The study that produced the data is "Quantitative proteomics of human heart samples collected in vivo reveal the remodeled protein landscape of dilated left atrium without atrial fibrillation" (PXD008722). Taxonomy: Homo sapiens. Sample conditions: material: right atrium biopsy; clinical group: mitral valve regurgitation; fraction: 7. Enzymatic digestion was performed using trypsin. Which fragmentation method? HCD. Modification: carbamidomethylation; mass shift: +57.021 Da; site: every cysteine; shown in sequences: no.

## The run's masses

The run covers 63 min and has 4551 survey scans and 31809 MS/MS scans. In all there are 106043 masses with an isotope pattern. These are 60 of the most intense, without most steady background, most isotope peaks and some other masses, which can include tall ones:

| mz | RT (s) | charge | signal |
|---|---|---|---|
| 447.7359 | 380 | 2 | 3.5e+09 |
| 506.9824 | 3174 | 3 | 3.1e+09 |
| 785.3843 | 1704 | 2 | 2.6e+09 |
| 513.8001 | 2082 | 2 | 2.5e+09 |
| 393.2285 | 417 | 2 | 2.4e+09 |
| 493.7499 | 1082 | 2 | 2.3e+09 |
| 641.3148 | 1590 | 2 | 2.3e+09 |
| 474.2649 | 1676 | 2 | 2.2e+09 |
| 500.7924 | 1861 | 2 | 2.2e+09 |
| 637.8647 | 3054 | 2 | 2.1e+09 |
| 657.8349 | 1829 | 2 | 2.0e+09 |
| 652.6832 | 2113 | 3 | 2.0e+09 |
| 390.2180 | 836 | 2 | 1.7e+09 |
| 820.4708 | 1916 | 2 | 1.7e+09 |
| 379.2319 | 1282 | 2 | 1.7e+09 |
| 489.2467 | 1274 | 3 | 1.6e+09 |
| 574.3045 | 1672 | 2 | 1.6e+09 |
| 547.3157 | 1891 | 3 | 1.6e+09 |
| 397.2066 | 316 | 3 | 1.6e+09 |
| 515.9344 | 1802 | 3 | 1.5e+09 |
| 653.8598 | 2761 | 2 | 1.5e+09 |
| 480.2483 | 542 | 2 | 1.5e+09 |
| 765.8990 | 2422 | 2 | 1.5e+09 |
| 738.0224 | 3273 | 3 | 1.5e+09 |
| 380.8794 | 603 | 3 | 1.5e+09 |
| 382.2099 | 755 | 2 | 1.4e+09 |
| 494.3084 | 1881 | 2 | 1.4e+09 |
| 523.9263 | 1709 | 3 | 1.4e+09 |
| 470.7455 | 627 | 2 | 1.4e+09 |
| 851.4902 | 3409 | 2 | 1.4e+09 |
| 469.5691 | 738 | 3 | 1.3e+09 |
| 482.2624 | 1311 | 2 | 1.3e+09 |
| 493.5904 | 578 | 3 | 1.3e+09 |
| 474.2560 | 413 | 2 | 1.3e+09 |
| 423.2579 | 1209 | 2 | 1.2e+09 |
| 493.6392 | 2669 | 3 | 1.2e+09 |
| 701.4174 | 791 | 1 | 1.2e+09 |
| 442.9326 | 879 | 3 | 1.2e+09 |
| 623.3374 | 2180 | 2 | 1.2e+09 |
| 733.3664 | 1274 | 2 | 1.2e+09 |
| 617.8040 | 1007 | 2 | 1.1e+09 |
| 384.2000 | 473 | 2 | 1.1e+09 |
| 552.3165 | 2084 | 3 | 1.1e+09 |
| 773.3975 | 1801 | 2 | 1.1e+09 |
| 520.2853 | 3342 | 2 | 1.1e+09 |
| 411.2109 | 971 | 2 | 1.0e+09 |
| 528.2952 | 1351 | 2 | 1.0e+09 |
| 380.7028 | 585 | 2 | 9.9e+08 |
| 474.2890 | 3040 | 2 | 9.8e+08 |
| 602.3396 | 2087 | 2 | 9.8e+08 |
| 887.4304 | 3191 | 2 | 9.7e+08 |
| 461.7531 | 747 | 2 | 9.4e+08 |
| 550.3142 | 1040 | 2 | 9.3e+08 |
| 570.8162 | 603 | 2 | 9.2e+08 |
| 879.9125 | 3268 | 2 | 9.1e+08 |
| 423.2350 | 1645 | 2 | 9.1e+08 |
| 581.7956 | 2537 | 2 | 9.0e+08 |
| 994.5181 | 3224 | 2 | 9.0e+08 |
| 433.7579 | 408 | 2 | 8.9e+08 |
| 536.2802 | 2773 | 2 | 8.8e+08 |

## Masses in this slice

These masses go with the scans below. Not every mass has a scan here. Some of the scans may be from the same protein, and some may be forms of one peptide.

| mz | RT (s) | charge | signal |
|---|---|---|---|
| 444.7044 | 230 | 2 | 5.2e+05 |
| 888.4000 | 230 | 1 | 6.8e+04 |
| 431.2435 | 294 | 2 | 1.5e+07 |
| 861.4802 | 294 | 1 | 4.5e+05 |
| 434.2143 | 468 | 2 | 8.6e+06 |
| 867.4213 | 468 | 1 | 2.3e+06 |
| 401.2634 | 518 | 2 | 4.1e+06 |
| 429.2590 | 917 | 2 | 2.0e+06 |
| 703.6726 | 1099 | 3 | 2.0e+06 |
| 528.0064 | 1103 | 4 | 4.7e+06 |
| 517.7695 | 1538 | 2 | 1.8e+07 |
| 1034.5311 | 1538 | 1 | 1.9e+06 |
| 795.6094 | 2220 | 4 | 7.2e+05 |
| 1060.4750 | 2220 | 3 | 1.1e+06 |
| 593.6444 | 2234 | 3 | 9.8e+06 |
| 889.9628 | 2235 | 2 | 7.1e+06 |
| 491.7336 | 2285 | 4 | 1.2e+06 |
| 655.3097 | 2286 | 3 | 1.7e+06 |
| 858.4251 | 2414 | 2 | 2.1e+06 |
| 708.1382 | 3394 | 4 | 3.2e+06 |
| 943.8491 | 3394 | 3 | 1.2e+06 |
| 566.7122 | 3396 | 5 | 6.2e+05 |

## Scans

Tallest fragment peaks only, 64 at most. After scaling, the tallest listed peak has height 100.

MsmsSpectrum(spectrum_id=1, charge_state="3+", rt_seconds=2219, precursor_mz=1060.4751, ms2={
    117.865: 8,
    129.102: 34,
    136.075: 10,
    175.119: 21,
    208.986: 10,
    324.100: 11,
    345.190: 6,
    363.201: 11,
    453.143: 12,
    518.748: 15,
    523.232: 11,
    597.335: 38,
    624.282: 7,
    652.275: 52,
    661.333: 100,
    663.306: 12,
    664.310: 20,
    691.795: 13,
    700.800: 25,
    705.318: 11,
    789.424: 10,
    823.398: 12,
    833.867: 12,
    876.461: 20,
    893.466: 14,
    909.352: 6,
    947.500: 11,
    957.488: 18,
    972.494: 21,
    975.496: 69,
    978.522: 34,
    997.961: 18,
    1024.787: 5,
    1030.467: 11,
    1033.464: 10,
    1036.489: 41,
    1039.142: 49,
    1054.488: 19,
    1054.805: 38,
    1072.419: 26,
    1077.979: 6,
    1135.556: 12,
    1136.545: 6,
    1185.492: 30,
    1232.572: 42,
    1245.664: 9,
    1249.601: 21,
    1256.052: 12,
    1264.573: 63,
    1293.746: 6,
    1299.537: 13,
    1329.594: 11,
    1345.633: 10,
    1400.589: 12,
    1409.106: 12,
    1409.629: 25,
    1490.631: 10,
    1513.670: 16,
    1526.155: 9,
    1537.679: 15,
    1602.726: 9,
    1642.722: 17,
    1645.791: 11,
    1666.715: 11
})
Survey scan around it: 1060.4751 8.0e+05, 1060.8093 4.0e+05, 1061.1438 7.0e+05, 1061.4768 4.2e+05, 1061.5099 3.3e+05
Putative peptide: KAYCEPCYINTLEQCNVCSKPIM(+15.99)ER
Posterior probability: 99%
Next best: none
Source protein: Lipoma-preferred partner (LPP, Q93052)
Peak identities: imm(Y) = 136.08, y1 = 175.12, YC internal = 324.10, b3-H2O = 345.19, b3 = 363.20, YCE internal = 453.14, y8++ = 518.75, b4 = 523.23, y5-CH4SO = 597.34, a5 = 624.28, b5 = 652.28, y5 = 661.33, b11-H2O++ = 691.80, b11++ = 700.80, y11++ = 705.32, y6 = 789.42, y13++ = 833.87, y7 = 876.46, b7 = 909.35, y8-CH4SO = 972.49, y16++ = 997.96, y8 = 1036.49, prec-CH4SO+++ = 1039.14, y17++ = 1054.49, prec-NH3+++ = 1054.81, b8 = 1072.42, y9 = 1135.56, b9 = 1185.49, y10-NH3 = 1232.57, y10 = 1249.60, y20-NH3++ = 1256.05, y20++ = 1264.57, b10 = 1299.54, y11-CH4SO = 1345.63, b11 = 1400.59, y22++ = 1409.11, y11 = 1409.63, y23++ = 1490.63, b12 = 1513.67, y24++ = 1526.16, y12 = 1537.68, y13-CH4SO = 1602.73, b13 = 1642.72, y13 = 1666.72

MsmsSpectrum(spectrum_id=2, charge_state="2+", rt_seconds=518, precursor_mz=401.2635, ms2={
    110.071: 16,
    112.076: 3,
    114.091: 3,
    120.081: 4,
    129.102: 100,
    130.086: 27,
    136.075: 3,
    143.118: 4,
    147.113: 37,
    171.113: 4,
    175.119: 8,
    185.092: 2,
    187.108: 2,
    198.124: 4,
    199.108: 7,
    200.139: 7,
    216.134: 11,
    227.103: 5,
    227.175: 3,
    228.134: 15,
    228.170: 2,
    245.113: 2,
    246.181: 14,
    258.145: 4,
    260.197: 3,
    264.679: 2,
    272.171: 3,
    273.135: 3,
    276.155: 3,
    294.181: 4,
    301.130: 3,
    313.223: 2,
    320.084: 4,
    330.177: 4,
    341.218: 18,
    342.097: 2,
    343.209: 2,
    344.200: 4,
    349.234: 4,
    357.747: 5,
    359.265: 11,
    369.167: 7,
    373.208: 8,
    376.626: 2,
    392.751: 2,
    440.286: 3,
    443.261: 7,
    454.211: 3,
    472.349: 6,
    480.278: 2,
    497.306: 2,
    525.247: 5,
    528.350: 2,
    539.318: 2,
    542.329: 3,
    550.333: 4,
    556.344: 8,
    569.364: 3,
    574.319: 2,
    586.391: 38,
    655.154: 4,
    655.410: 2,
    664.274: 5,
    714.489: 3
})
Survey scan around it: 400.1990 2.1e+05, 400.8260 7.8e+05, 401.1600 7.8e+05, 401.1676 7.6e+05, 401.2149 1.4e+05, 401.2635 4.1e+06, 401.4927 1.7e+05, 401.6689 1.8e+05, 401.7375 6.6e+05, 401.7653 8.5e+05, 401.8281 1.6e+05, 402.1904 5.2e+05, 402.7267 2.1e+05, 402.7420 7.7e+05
Putative peptide: SKNILVK
Posterior probability: 99%
Next best: none
Source protein: Activin receptor type-1 (ACVR1, Q04771) (or a close relative)
Peak identities: y1-H2O = 129.10, y1-NH3 = 130.09, y1 = 147.11, b2-H2O = 198.12, b2-NH3 = 199.11, b2 = 216.13, y2-H2O = 228.17, y2 = 246.18, b3 = 330.18, NIL internal = 341.22, y6-NH3++ = 349.23, y6++ = 357.75, y3 = 359.27, prec-NH3++ = 392.75, NILV internal = 440.29, b4 = 443.26, y4 = 472.35, a5 = 528.35, b5-NH3 = 539.32, b5 = 556.34, y5-NH3 = 569.36, y5 = 586.39, b6 = 655.41, y6 = 714.49

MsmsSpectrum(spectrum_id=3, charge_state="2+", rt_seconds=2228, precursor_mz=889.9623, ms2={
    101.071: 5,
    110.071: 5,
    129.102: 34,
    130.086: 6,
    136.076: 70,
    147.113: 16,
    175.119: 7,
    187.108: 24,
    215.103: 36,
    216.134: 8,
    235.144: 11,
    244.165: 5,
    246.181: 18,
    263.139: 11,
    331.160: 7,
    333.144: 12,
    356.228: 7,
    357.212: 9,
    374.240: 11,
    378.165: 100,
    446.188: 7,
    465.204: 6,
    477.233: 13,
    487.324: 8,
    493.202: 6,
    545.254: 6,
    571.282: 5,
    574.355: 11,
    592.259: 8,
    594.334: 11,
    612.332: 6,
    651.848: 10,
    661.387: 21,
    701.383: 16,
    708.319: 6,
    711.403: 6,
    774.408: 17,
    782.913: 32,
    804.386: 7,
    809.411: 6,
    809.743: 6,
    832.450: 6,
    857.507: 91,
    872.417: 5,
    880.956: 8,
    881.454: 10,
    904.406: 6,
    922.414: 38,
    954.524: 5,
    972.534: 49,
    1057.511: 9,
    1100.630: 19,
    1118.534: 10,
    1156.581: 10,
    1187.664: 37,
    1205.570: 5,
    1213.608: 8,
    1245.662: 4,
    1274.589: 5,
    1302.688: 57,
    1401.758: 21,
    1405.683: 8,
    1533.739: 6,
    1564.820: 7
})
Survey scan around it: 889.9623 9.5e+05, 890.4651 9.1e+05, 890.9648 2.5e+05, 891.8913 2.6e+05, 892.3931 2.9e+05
Putative peptide: DVYVDSKDPVSSLQVK
Posterior probability: 99%
Next best: none
Source protein: NADH dehydrogenase [ubiquinone] 1 alpha subcomplex assembly factor 4 (NDUFAF4, Q9P032)
Peak identities: imm(Q) = 101.07, y1-H2O = 129.10, y1-NH3 = 130.09, imm(Y) = 136.08, y1 = 147.11, a2 = 187.11, b2 = 215.10, SK internal = 216.13, VY-CO internal = 235.14, y2 = 246.18, VY internal = 263.14, DSK internal = 331.16, y3-H2O = 356.23, y3-NH3 = 357.21, y3 = 374.24, b3 = 378.17, DSKD internal = 446.19, b4 = 477.23, y4 = 487.32, y5 = 574.36, b5 = 592.26, y11++ = 594.33, PVSSLQ internal = 612.33, y12++ = 651.85, y6 = 661.39, y13++ = 701.38, y14++ = 782.91, y15++ = 832.45, y8 = 857.51, prec-H2O++ = 880.96, prec-NH3++ = 881.45, b8-H2O = 904.41, b8 = 922.41, y9-H2O = 954.52, y9 = 972.53, y10 = 1100.63, b10 = 1118.53, y11 = 1187.66, b11 = 1205.57, b12-H2O = 1274.59, y12 = 1302.69, y13 = 1401.76, b13 = 1405.68, b14 = 1533.74, y14 = 1564.82

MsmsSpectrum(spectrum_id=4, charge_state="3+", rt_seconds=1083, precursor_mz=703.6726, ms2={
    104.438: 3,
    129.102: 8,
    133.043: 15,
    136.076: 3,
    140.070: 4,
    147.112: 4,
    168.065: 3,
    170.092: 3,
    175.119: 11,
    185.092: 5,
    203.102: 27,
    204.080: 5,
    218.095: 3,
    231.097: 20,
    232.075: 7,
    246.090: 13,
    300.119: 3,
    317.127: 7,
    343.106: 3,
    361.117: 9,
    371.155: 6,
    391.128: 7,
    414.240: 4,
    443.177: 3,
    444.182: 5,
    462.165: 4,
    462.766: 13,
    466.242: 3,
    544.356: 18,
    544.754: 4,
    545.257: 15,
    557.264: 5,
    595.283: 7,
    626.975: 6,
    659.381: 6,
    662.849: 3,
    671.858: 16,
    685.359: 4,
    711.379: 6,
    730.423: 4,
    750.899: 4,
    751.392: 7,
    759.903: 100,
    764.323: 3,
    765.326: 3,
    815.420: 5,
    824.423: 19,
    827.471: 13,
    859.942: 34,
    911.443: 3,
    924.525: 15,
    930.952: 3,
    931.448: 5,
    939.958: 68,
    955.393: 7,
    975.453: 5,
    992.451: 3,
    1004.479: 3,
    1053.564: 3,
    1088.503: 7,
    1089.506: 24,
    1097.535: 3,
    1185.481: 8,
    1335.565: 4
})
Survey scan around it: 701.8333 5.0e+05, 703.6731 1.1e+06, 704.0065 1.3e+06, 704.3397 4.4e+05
Putative peptide: TECAEPPRDEPPADGALKR
Posterior probability: 99%
Next best: none
Source protein: Serine/threonine-protein phosphatase 5 (PPP5C, P53041)
Peak identities: imm(C(cam)) = 133.04, y1 = 175.12, a2 = 203.10, CA-CO internal = 204.08, b2 = 231.10, CA internal = 232.08, ECA-H2O internal = 343.11, ECA internal = 361.12, b3 = 391.13, y8++ = 414.24, b4 = 462.17, y9++ = 462.77, PPRD internal = 466.24, y5 = 544.36, PPRDE internal = 595.28, y17+++ = 626.98, y6 = 659.38, y12++ = 662.85, y13++ = 711.38, y7 = 730.42, y14-H2O++ = 750.90, y14-NH3++ = 751.39, y14++ = 759.90, y15-H2O++ = 815.42, y15++ = 824.42, y8 = 827.47, y16++ = 859.94, y9 = 924.53, y17-H2O++ = 930.95, y17-NH3++ = 931.45, y17++ = 939.96, y18++ = 1004.48, y10 = 1053.56, b10 = 1185.48

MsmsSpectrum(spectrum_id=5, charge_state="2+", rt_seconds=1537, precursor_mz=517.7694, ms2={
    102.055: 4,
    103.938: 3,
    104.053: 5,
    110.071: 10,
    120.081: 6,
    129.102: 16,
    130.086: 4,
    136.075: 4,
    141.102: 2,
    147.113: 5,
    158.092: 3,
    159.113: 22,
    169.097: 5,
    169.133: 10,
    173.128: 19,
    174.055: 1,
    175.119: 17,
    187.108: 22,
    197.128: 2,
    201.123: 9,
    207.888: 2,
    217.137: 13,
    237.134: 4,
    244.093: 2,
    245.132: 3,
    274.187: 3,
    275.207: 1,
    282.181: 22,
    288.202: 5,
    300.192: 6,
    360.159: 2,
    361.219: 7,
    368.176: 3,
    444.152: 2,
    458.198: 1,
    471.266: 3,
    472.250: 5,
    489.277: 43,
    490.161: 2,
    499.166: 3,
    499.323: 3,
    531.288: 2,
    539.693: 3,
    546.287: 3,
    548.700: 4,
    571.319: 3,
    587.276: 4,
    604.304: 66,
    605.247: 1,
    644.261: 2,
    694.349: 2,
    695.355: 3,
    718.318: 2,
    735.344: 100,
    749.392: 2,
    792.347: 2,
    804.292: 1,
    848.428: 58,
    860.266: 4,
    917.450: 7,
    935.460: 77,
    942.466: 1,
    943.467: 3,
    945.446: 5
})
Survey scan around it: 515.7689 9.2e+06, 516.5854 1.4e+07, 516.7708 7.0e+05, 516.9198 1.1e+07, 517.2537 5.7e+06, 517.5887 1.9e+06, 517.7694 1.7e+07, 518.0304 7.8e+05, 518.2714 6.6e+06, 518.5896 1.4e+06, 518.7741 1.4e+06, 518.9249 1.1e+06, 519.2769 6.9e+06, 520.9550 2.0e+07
Putative peptide: VSLMDQSVR
Posterior probability: 99%
Next best: none
Source protein: Striated muscle preferentially expressed protein kinase (SPEG, Q15772)
Peak identities: imm(M) = 104.05, y1-NH3 = 158.09, a2 = 159.11, b2-H2O = 169.10, SL-CO internal = 173.13, y1 = 175.12, b2 = 187.11, SL internal = 201.12, LM-CO internal = 217.14, DQ internal = 244.09, LM internal = 245.13, y2 = 274.19, b3-H2O = 282.18, b3 = 300.19, LMD internal = 360.16, y3 = 361.22, y6++ = 368.18, y4-H2O = 471.27, y4-NH3 = 472.25, y4 = 489.28, y5-NH3 = 587.28, y5 = 604.30, y6-NH3 = 718.32, y6 = 735.34, y7 = 848.43, y8-H2O = 917.45, y8 = 935.46

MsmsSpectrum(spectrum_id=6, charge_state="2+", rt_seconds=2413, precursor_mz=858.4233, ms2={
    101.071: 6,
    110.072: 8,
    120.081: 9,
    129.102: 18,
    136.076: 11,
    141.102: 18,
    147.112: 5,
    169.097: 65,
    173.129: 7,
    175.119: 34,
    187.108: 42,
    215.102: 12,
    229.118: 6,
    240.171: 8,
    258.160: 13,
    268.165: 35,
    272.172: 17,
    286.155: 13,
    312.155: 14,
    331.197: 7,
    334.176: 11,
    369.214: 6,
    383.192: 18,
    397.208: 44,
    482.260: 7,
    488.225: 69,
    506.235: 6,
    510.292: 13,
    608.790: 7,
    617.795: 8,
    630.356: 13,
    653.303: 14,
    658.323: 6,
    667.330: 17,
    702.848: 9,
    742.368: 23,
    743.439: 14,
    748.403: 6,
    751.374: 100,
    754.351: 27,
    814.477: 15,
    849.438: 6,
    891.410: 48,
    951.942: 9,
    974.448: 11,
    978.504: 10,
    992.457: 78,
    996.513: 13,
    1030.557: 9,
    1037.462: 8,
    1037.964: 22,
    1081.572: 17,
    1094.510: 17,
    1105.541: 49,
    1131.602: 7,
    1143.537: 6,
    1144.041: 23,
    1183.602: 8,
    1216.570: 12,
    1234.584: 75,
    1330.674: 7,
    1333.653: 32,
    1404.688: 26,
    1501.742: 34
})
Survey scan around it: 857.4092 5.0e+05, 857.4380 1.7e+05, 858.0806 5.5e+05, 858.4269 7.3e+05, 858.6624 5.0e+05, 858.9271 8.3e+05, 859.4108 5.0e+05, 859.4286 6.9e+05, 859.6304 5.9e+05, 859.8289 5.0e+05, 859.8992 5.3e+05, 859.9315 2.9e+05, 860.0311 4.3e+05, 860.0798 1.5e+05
Putative peptide: DVPAVEITHTFW(+15.99)ER
Posterior probability: 75%
Next best: other (25%)
Source protein: Amine oxidase [flavin-containing] A (MAOA, P21397), if the peptide is right
Peak identities: imm(H) = 110.07, imm(F) = 120.08, PA-CO internal = 141.10, PA internal = 169.10, y1 = 175.12, a2 = 187.11, b2 = 215.10, VE internal = 229.12, VPA internal = 268.17, b3 = 312.16, b4 = 383.19, PAVE internal = 397.21, b5 = 482.26, y3-H2O = 488.23, y3 = 506.24, PAVEI internal = 510.29, y9-H2O++ = 608.79, y9++ = 617.80, y4 = 653.30, y10-H2O++ = 658.32, y10++ = 667.33, y11++ = 702.85, y12-H2O++ = 742.37, y12++ = 751.37, y5 = 754.35, y6 = 891.41, y7-H2O = 974.45, y7 = 992.46, y8 = 1105.54, y9-H2O = 1216.57, y9 = 1234.58, y10 = 1333.65, y11 = 1404.69, y12 = 1501.74

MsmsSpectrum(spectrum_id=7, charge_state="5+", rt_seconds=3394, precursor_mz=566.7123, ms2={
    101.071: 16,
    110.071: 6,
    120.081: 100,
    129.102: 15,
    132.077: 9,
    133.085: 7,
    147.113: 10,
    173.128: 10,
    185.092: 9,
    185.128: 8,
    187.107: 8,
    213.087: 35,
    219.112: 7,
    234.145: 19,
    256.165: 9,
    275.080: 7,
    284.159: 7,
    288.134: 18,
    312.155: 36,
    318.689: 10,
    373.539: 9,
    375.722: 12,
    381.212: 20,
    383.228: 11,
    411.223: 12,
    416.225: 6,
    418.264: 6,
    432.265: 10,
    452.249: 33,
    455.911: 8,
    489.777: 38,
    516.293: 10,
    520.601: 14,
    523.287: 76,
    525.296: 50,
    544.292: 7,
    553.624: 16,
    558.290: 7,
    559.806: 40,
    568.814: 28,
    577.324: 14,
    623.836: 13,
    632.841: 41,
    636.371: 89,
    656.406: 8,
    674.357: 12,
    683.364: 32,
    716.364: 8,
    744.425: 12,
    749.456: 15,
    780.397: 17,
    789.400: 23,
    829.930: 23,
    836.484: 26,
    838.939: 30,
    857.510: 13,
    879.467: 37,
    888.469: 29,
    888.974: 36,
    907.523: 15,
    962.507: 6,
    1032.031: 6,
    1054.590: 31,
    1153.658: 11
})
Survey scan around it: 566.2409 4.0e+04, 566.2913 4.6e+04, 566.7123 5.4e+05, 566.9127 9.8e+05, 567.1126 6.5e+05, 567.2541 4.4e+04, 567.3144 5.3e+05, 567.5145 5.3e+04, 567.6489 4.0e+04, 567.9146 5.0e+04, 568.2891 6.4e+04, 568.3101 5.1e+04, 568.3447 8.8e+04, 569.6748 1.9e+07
Putative peptide: KRGIHSAIDASQTPDVVFASILAAFSK
Posterior probability: 99%
Next best: none
Source protein: Adenylate kinase 2, mitochondrial (AK2, P54819)
Peak identities: imm(Q) = 101.07, imm(H) = 110.07, imm(F) = 120.08, y1-H2O = 129.10, y1 = 147.11, PD-CO internal = 185.09, AI internal = 185.13, PD internal = 213.09, FA internal = 219.11, y2 = 234.15, LAA internal = 256.17, PDV internal = 312.16, y6++ = 318.69, b7++ = 375.72, y3 = 381.21, PDVV internal = 411.22, b8++ = 432.27, y4 = 452.25, b13+++ = 455.91, b9++ = 489.78, b10-H2O++ = 516.29, y5 = 523.29, b10++ = 525.30, PDVVF internal = 558.29, b11-H2O++ = 559.81, b11++ = 568.81, b12-H2O++ = 623.84, b12++ = 632.84, y6 = 636.37, b13-H2O++ = 674.36, b13++ = 683.36, y7 = 749.46, b15-H2O++ = 780.40, b15++ = 789.40, b16-H2O++ = 829.93, y8 = 836.48, b16++ = 838.94, b17-H2O++ = 879.47, b17++ = 888.47, b17++ isotope = 888.97, y9 = 907.52, b20-H2O++ = 1032.03, y10 = 1054.59, y11 = 1153.66

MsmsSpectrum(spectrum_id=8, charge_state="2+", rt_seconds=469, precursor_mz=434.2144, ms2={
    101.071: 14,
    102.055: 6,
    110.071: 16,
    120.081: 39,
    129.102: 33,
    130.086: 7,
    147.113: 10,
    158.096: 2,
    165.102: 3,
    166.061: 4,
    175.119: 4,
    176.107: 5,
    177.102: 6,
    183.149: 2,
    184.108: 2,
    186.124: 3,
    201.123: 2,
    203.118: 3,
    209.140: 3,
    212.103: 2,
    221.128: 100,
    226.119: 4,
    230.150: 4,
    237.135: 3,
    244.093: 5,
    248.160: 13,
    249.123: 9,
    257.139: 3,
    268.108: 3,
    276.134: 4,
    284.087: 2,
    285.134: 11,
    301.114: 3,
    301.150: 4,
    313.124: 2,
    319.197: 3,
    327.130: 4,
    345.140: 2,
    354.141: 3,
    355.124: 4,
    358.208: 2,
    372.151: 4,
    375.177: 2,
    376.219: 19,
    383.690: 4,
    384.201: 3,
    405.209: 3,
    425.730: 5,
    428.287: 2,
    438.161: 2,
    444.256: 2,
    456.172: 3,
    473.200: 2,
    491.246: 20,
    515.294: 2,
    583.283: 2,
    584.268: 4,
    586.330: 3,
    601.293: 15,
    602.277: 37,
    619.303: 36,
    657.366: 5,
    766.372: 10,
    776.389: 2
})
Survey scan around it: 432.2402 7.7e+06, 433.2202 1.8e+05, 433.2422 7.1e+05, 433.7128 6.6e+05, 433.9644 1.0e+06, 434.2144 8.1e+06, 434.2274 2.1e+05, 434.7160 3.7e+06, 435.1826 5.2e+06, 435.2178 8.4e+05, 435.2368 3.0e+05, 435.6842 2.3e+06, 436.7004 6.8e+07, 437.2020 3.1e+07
Putative peptide: TFQDGATK
Posterior probability: 99%
Next best: none
Source protein: CLIP-associating protein 1 (CLASP1, Q7Z460) (or a close relative)
Peak identities: imm(Q) = 101.07, imm(F) = 120.08, y1-H2O = 129.10, y1-NH3 = 130.09, y1 = 147.11, a2 = 221.13, y2-H2O = 230.15, QD internal = 244.09, y2 = 248.16, b2 = 249.12, FQ internal = 276.13, QDG internal = 301.11, y6-H2O++ = 301.15, y3 = 319.20, DGAT internal = 345.14, y4-H2O = 358.21, QDGA internal = 372.15, y7-NH3++ = 375.18, y4 = 376.22, y7++ = 383.69, y5 = 491.25, y6-H2O = 601.29, y6-NH3 = 602.28, y6 = 619.30, y7 = 766.37

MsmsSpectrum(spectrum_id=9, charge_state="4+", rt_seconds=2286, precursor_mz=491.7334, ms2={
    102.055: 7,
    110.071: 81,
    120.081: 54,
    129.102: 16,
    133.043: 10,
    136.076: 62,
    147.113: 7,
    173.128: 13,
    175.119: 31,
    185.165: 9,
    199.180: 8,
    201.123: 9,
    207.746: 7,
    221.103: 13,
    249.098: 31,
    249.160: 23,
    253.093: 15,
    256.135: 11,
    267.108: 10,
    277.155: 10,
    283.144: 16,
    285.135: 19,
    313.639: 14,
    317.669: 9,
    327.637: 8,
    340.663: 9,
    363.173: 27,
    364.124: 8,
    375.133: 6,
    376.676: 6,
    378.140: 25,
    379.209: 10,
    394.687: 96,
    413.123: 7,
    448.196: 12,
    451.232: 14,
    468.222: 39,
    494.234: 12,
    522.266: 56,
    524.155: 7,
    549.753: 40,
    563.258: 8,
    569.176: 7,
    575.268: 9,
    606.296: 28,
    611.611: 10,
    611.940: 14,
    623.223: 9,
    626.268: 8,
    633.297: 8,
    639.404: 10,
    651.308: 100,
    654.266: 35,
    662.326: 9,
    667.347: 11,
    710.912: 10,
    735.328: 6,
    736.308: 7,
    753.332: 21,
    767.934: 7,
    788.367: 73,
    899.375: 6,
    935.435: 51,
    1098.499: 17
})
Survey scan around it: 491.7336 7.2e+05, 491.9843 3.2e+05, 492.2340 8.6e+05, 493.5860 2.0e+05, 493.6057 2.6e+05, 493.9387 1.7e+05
Putative peptide: LQHDCVLYFHEAFER
Posterior probability: 99%
Next best: none
Source protein: Striated muscle preferentially expressed protein kinase (SPEG, Q15772)
Peak identities: imm(E) = 102.06, imm(H) = 110.07, imm(F) = 120.08, imm(C(cam)) = 133.04, imm(Y) = 136.08, y1 = 175.12, HE-H2O internal = 249.10, LY-CO internal = 249.16, HD internal = 253.09, HE internal = 267.11, LY internal = 277.16, FH internal = 285.14, b5++ = 327.64, DCV internal = 375.13, b3 = 379.21, y6++ = 394.69, HDC internal = 413.12, YFH internal = 448.20, y3 = 451.23, y7++ = 468.22, b4 = 494.23, y4 = 522.27, y8++ = 549.75, y9++ = 606.30, a5 = 626.27, y5-H2O = 633.30, y5 = 651.31, b5 = 654.27, b6-H2O = 735.33, b6-NH3 = 736.31, b6 = 753.33, y6 = 788.37, y7 = 935.44, y8 = 1098.50

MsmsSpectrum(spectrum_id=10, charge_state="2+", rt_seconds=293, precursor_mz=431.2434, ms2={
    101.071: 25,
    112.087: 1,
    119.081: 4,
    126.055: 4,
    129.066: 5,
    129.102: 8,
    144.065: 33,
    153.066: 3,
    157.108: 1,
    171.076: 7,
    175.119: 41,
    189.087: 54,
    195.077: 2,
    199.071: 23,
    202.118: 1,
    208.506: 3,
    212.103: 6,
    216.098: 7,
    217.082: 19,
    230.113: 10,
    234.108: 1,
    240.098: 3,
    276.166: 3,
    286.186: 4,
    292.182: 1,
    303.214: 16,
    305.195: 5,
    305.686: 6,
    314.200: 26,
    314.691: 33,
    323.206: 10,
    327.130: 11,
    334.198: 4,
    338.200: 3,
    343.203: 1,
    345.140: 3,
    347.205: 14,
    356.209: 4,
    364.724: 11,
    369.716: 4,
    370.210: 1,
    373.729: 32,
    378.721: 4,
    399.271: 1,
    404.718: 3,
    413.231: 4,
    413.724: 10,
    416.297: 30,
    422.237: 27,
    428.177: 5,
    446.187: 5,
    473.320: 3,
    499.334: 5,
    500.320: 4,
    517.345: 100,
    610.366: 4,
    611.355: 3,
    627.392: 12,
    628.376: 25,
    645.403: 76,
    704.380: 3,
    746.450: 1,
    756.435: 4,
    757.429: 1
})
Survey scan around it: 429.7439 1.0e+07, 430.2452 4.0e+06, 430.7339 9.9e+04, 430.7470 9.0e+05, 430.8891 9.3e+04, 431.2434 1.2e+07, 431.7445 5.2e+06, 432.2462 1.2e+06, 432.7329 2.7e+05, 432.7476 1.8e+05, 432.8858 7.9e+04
Putative peptide: DTQTLKR
Posterior probability: 99%
Next best: none
Source protein: N-acetyltaurine hydrolase (PTER, Q96BW5)
Peak identities: imm(Q) = 101.07, imm(R-NH3) = 112.09, y1-H2O = 157.11, y1 = 175.12, a2 = 189.09, b2-H2O = 199.07, TQ-CO internal = 202.12, TQ-H2O internal = 212.10, b2 = 217.08, TQ internal = 230.11, y2-NH3 = 286.19, y2 = 303.21, y5-H2O++ = 314.20, y5-NH3++ = 314.69, y5++ = 323.21, b3-H2O = 327.13, b3 = 345.14, y6-H2O++ = 364.72, y6++ = 373.73, y3-NH3 = 399.27, y3 = 416.30, prec-H2O++ = 422.24, b4-H2O = 428.18, b4 = 446.19, y4-H2O = 499.33, y4-NH3 = 500.32, y4 = 517.35, y5-H2O = 627.39, y5-NH3 = 628.38, y5 = 645.40, y6 = 746.45

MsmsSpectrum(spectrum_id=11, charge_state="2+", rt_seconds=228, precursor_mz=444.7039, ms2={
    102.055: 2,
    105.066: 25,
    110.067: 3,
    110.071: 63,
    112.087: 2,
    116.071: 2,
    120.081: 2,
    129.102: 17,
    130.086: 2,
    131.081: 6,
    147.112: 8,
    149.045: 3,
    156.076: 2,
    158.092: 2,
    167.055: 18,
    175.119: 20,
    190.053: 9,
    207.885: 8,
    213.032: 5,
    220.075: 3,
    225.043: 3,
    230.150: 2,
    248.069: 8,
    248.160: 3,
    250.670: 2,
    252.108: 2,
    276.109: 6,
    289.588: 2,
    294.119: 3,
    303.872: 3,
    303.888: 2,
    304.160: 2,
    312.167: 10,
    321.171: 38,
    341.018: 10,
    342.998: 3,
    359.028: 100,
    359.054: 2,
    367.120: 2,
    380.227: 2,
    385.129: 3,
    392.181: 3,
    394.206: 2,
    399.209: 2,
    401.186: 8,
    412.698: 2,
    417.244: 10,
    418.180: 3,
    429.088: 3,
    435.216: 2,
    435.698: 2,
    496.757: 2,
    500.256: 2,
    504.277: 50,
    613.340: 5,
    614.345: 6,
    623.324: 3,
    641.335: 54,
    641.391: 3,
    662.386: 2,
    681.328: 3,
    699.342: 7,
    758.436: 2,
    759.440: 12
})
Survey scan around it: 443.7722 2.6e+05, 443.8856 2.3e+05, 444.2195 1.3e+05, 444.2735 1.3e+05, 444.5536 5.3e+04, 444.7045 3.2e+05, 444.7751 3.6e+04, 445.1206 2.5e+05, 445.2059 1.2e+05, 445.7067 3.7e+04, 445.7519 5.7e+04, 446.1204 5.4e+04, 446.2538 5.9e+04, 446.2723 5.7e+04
Putative peptide: SCHSLER
Posterior probability: 99%
Next best: none
Source protein: F-box/LRR-repeat protein 20 (FBXL20, Q96IG2)
Peak identities: imm(E) = 102.06, imm(H) = 110.07, imm(R-NH3) = 112.09, y1-NH3 = 158.09, y1 = 175.12, a2 = 220.08, b2 = 248.07, y2 = 304.16, y5-H2O++ = 312.17, y5++ = 321.17, b3-H2O = 367.12, b3 = 385.13, y6-H2O++ = 392.18, y6++ = 401.19, y3 = 417.24, prec-H2O++ = 435.70, y4 = 504.28, y5-H2O = 623.32, y5 = 641.34

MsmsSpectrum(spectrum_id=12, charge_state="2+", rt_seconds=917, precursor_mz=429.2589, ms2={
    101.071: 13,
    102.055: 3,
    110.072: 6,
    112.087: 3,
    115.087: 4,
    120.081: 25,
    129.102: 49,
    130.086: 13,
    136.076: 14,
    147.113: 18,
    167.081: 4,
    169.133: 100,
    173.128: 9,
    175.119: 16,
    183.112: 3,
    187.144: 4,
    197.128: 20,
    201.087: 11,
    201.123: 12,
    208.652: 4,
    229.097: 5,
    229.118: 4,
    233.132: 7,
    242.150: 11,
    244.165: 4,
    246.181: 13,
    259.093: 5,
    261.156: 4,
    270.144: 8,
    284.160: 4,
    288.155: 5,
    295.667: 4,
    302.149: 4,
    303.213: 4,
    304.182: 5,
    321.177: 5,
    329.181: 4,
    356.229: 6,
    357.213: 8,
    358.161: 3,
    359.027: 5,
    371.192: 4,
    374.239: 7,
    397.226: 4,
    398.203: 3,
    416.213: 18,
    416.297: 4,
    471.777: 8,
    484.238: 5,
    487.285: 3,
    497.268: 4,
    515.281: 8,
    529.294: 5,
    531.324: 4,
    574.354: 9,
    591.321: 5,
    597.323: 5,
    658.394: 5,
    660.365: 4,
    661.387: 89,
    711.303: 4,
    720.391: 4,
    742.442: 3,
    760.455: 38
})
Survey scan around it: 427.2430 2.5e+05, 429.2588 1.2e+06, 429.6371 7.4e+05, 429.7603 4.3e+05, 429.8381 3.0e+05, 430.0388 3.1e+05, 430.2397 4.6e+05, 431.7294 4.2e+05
Compared with scan 3, this peptide measures about 921.41 Da lighter. Shared peaks include scan 3's y1, y2, y3, y5 and y6. Moved by the same mass: scan 3's b10 to 197.13 (b2 here), b11 to 284.16 (b3 here).
Putative peptide: PVSSLQVK
Posterior probability: 99%
Next best: none
Source protein: NADH dehydrogenase [ubiquinone] 1 alpha subcomplex assembly factor 4 (NDUFAF4, Q9P032)
Peak identities: imm(Q) = 101.07, y1-H2O = 129.10, y1-NH3 = 130.09, y1 = 147.11, a2 = 169.13, SL-CO internal = 173.13, SL-H2O internal = 183.11, b2 = 197.13, SL internal = 201.12, LQ internal = 242.15, y4++ = 244.17, y2 = 246.18, SSL-H2O internal = 270.14, b3 = 284.16, SSL internal = 288.16, SLQ internal = 329.18, y3-H2O = 356.23, y3-NH3 = 357.21, b4 = 371.19, y3 = 374.24, SSLQ internal = 416.21, y5 = 574.35, y6 = 661.39, y7-H2O = 742.44, y7 = 760.46

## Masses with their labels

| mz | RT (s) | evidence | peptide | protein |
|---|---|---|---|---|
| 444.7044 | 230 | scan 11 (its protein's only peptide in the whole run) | SCHSLER | FBXL20 (rests on one peptide) |
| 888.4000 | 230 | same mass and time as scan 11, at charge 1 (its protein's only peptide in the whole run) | SCHSLER | FBXL20 (rests on one peptide) |
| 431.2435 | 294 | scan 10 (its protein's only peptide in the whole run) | DTQTLKR | PTER (rests on one peptide) |
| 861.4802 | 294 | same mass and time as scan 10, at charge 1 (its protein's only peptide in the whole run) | DTQTLKR | PTER (rests on one peptide) |
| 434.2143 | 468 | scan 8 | TFQDGATK | CLASP1 (or a close relative) |
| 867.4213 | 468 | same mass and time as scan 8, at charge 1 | TFQDGATK | CLASP1 (or a close relative) |
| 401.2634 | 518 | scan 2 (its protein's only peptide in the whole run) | SKNILVK | ACVR1 (or a close relative) (rests on one peptide) |
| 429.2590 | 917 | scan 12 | PVSSLQVK | NDUFAF4 |
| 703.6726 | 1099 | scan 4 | TECAEPPRDEPPADGALKR | PPP5C |
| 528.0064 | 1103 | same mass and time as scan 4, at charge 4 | TECAEPPRDEPPADGALKR | PPP5C |
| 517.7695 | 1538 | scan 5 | VSLMDQSVR | SPEG |
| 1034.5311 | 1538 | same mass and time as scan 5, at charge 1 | VSLMDQSVR | SPEG |
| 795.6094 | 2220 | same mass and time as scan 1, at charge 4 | KAYCEPCYINTLEQCNVCSKPIM(+15.99)ER | LPP |
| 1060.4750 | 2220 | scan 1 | KAYCEPCYINTLEQCNVCSKPIM(+15.99)ER | LPP |
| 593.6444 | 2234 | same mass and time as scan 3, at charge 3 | DVYVDSKDPVSSLQVK | NDUFAF4 |
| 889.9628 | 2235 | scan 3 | DVYVDSKDPVSSLQVK | NDUFAF4 |
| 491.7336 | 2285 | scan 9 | LQHDCVLYFHEAFER | SPEG |
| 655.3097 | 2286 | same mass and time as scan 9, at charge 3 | LQHDCVLYFHEAFER | SPEG |
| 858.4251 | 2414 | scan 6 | DVPAVEITHTFW(+15.99)ER (uncertain) | MAOA, if the peptide is right |
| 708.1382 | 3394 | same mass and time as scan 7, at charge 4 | KRGIHSAIDASQTPDVVFASILAAFSK | AK2 |
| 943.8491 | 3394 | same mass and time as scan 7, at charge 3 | KRGIHSAIDASQTPDVVFASILAAFSK | AK2 |
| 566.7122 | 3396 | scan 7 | KRGIHSAIDASQTPDVVFASILAAFSK | AK2 |

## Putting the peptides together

- Scans 3 and 12: 2 peptides of NADH dehydrogenase [ubiquinone] 1 alpha subcomplex assembly factor 4 (NDUFAF4, Q9P032). These scans cover residues 67-82 of its 175 residues.
- Scans 5 and 9: 2 peptides of Striated muscle preferentially expressed protein kinase (SPEG, Q15772). These scans cover residues 873-881 and 1652-1666 of its 3267 residues.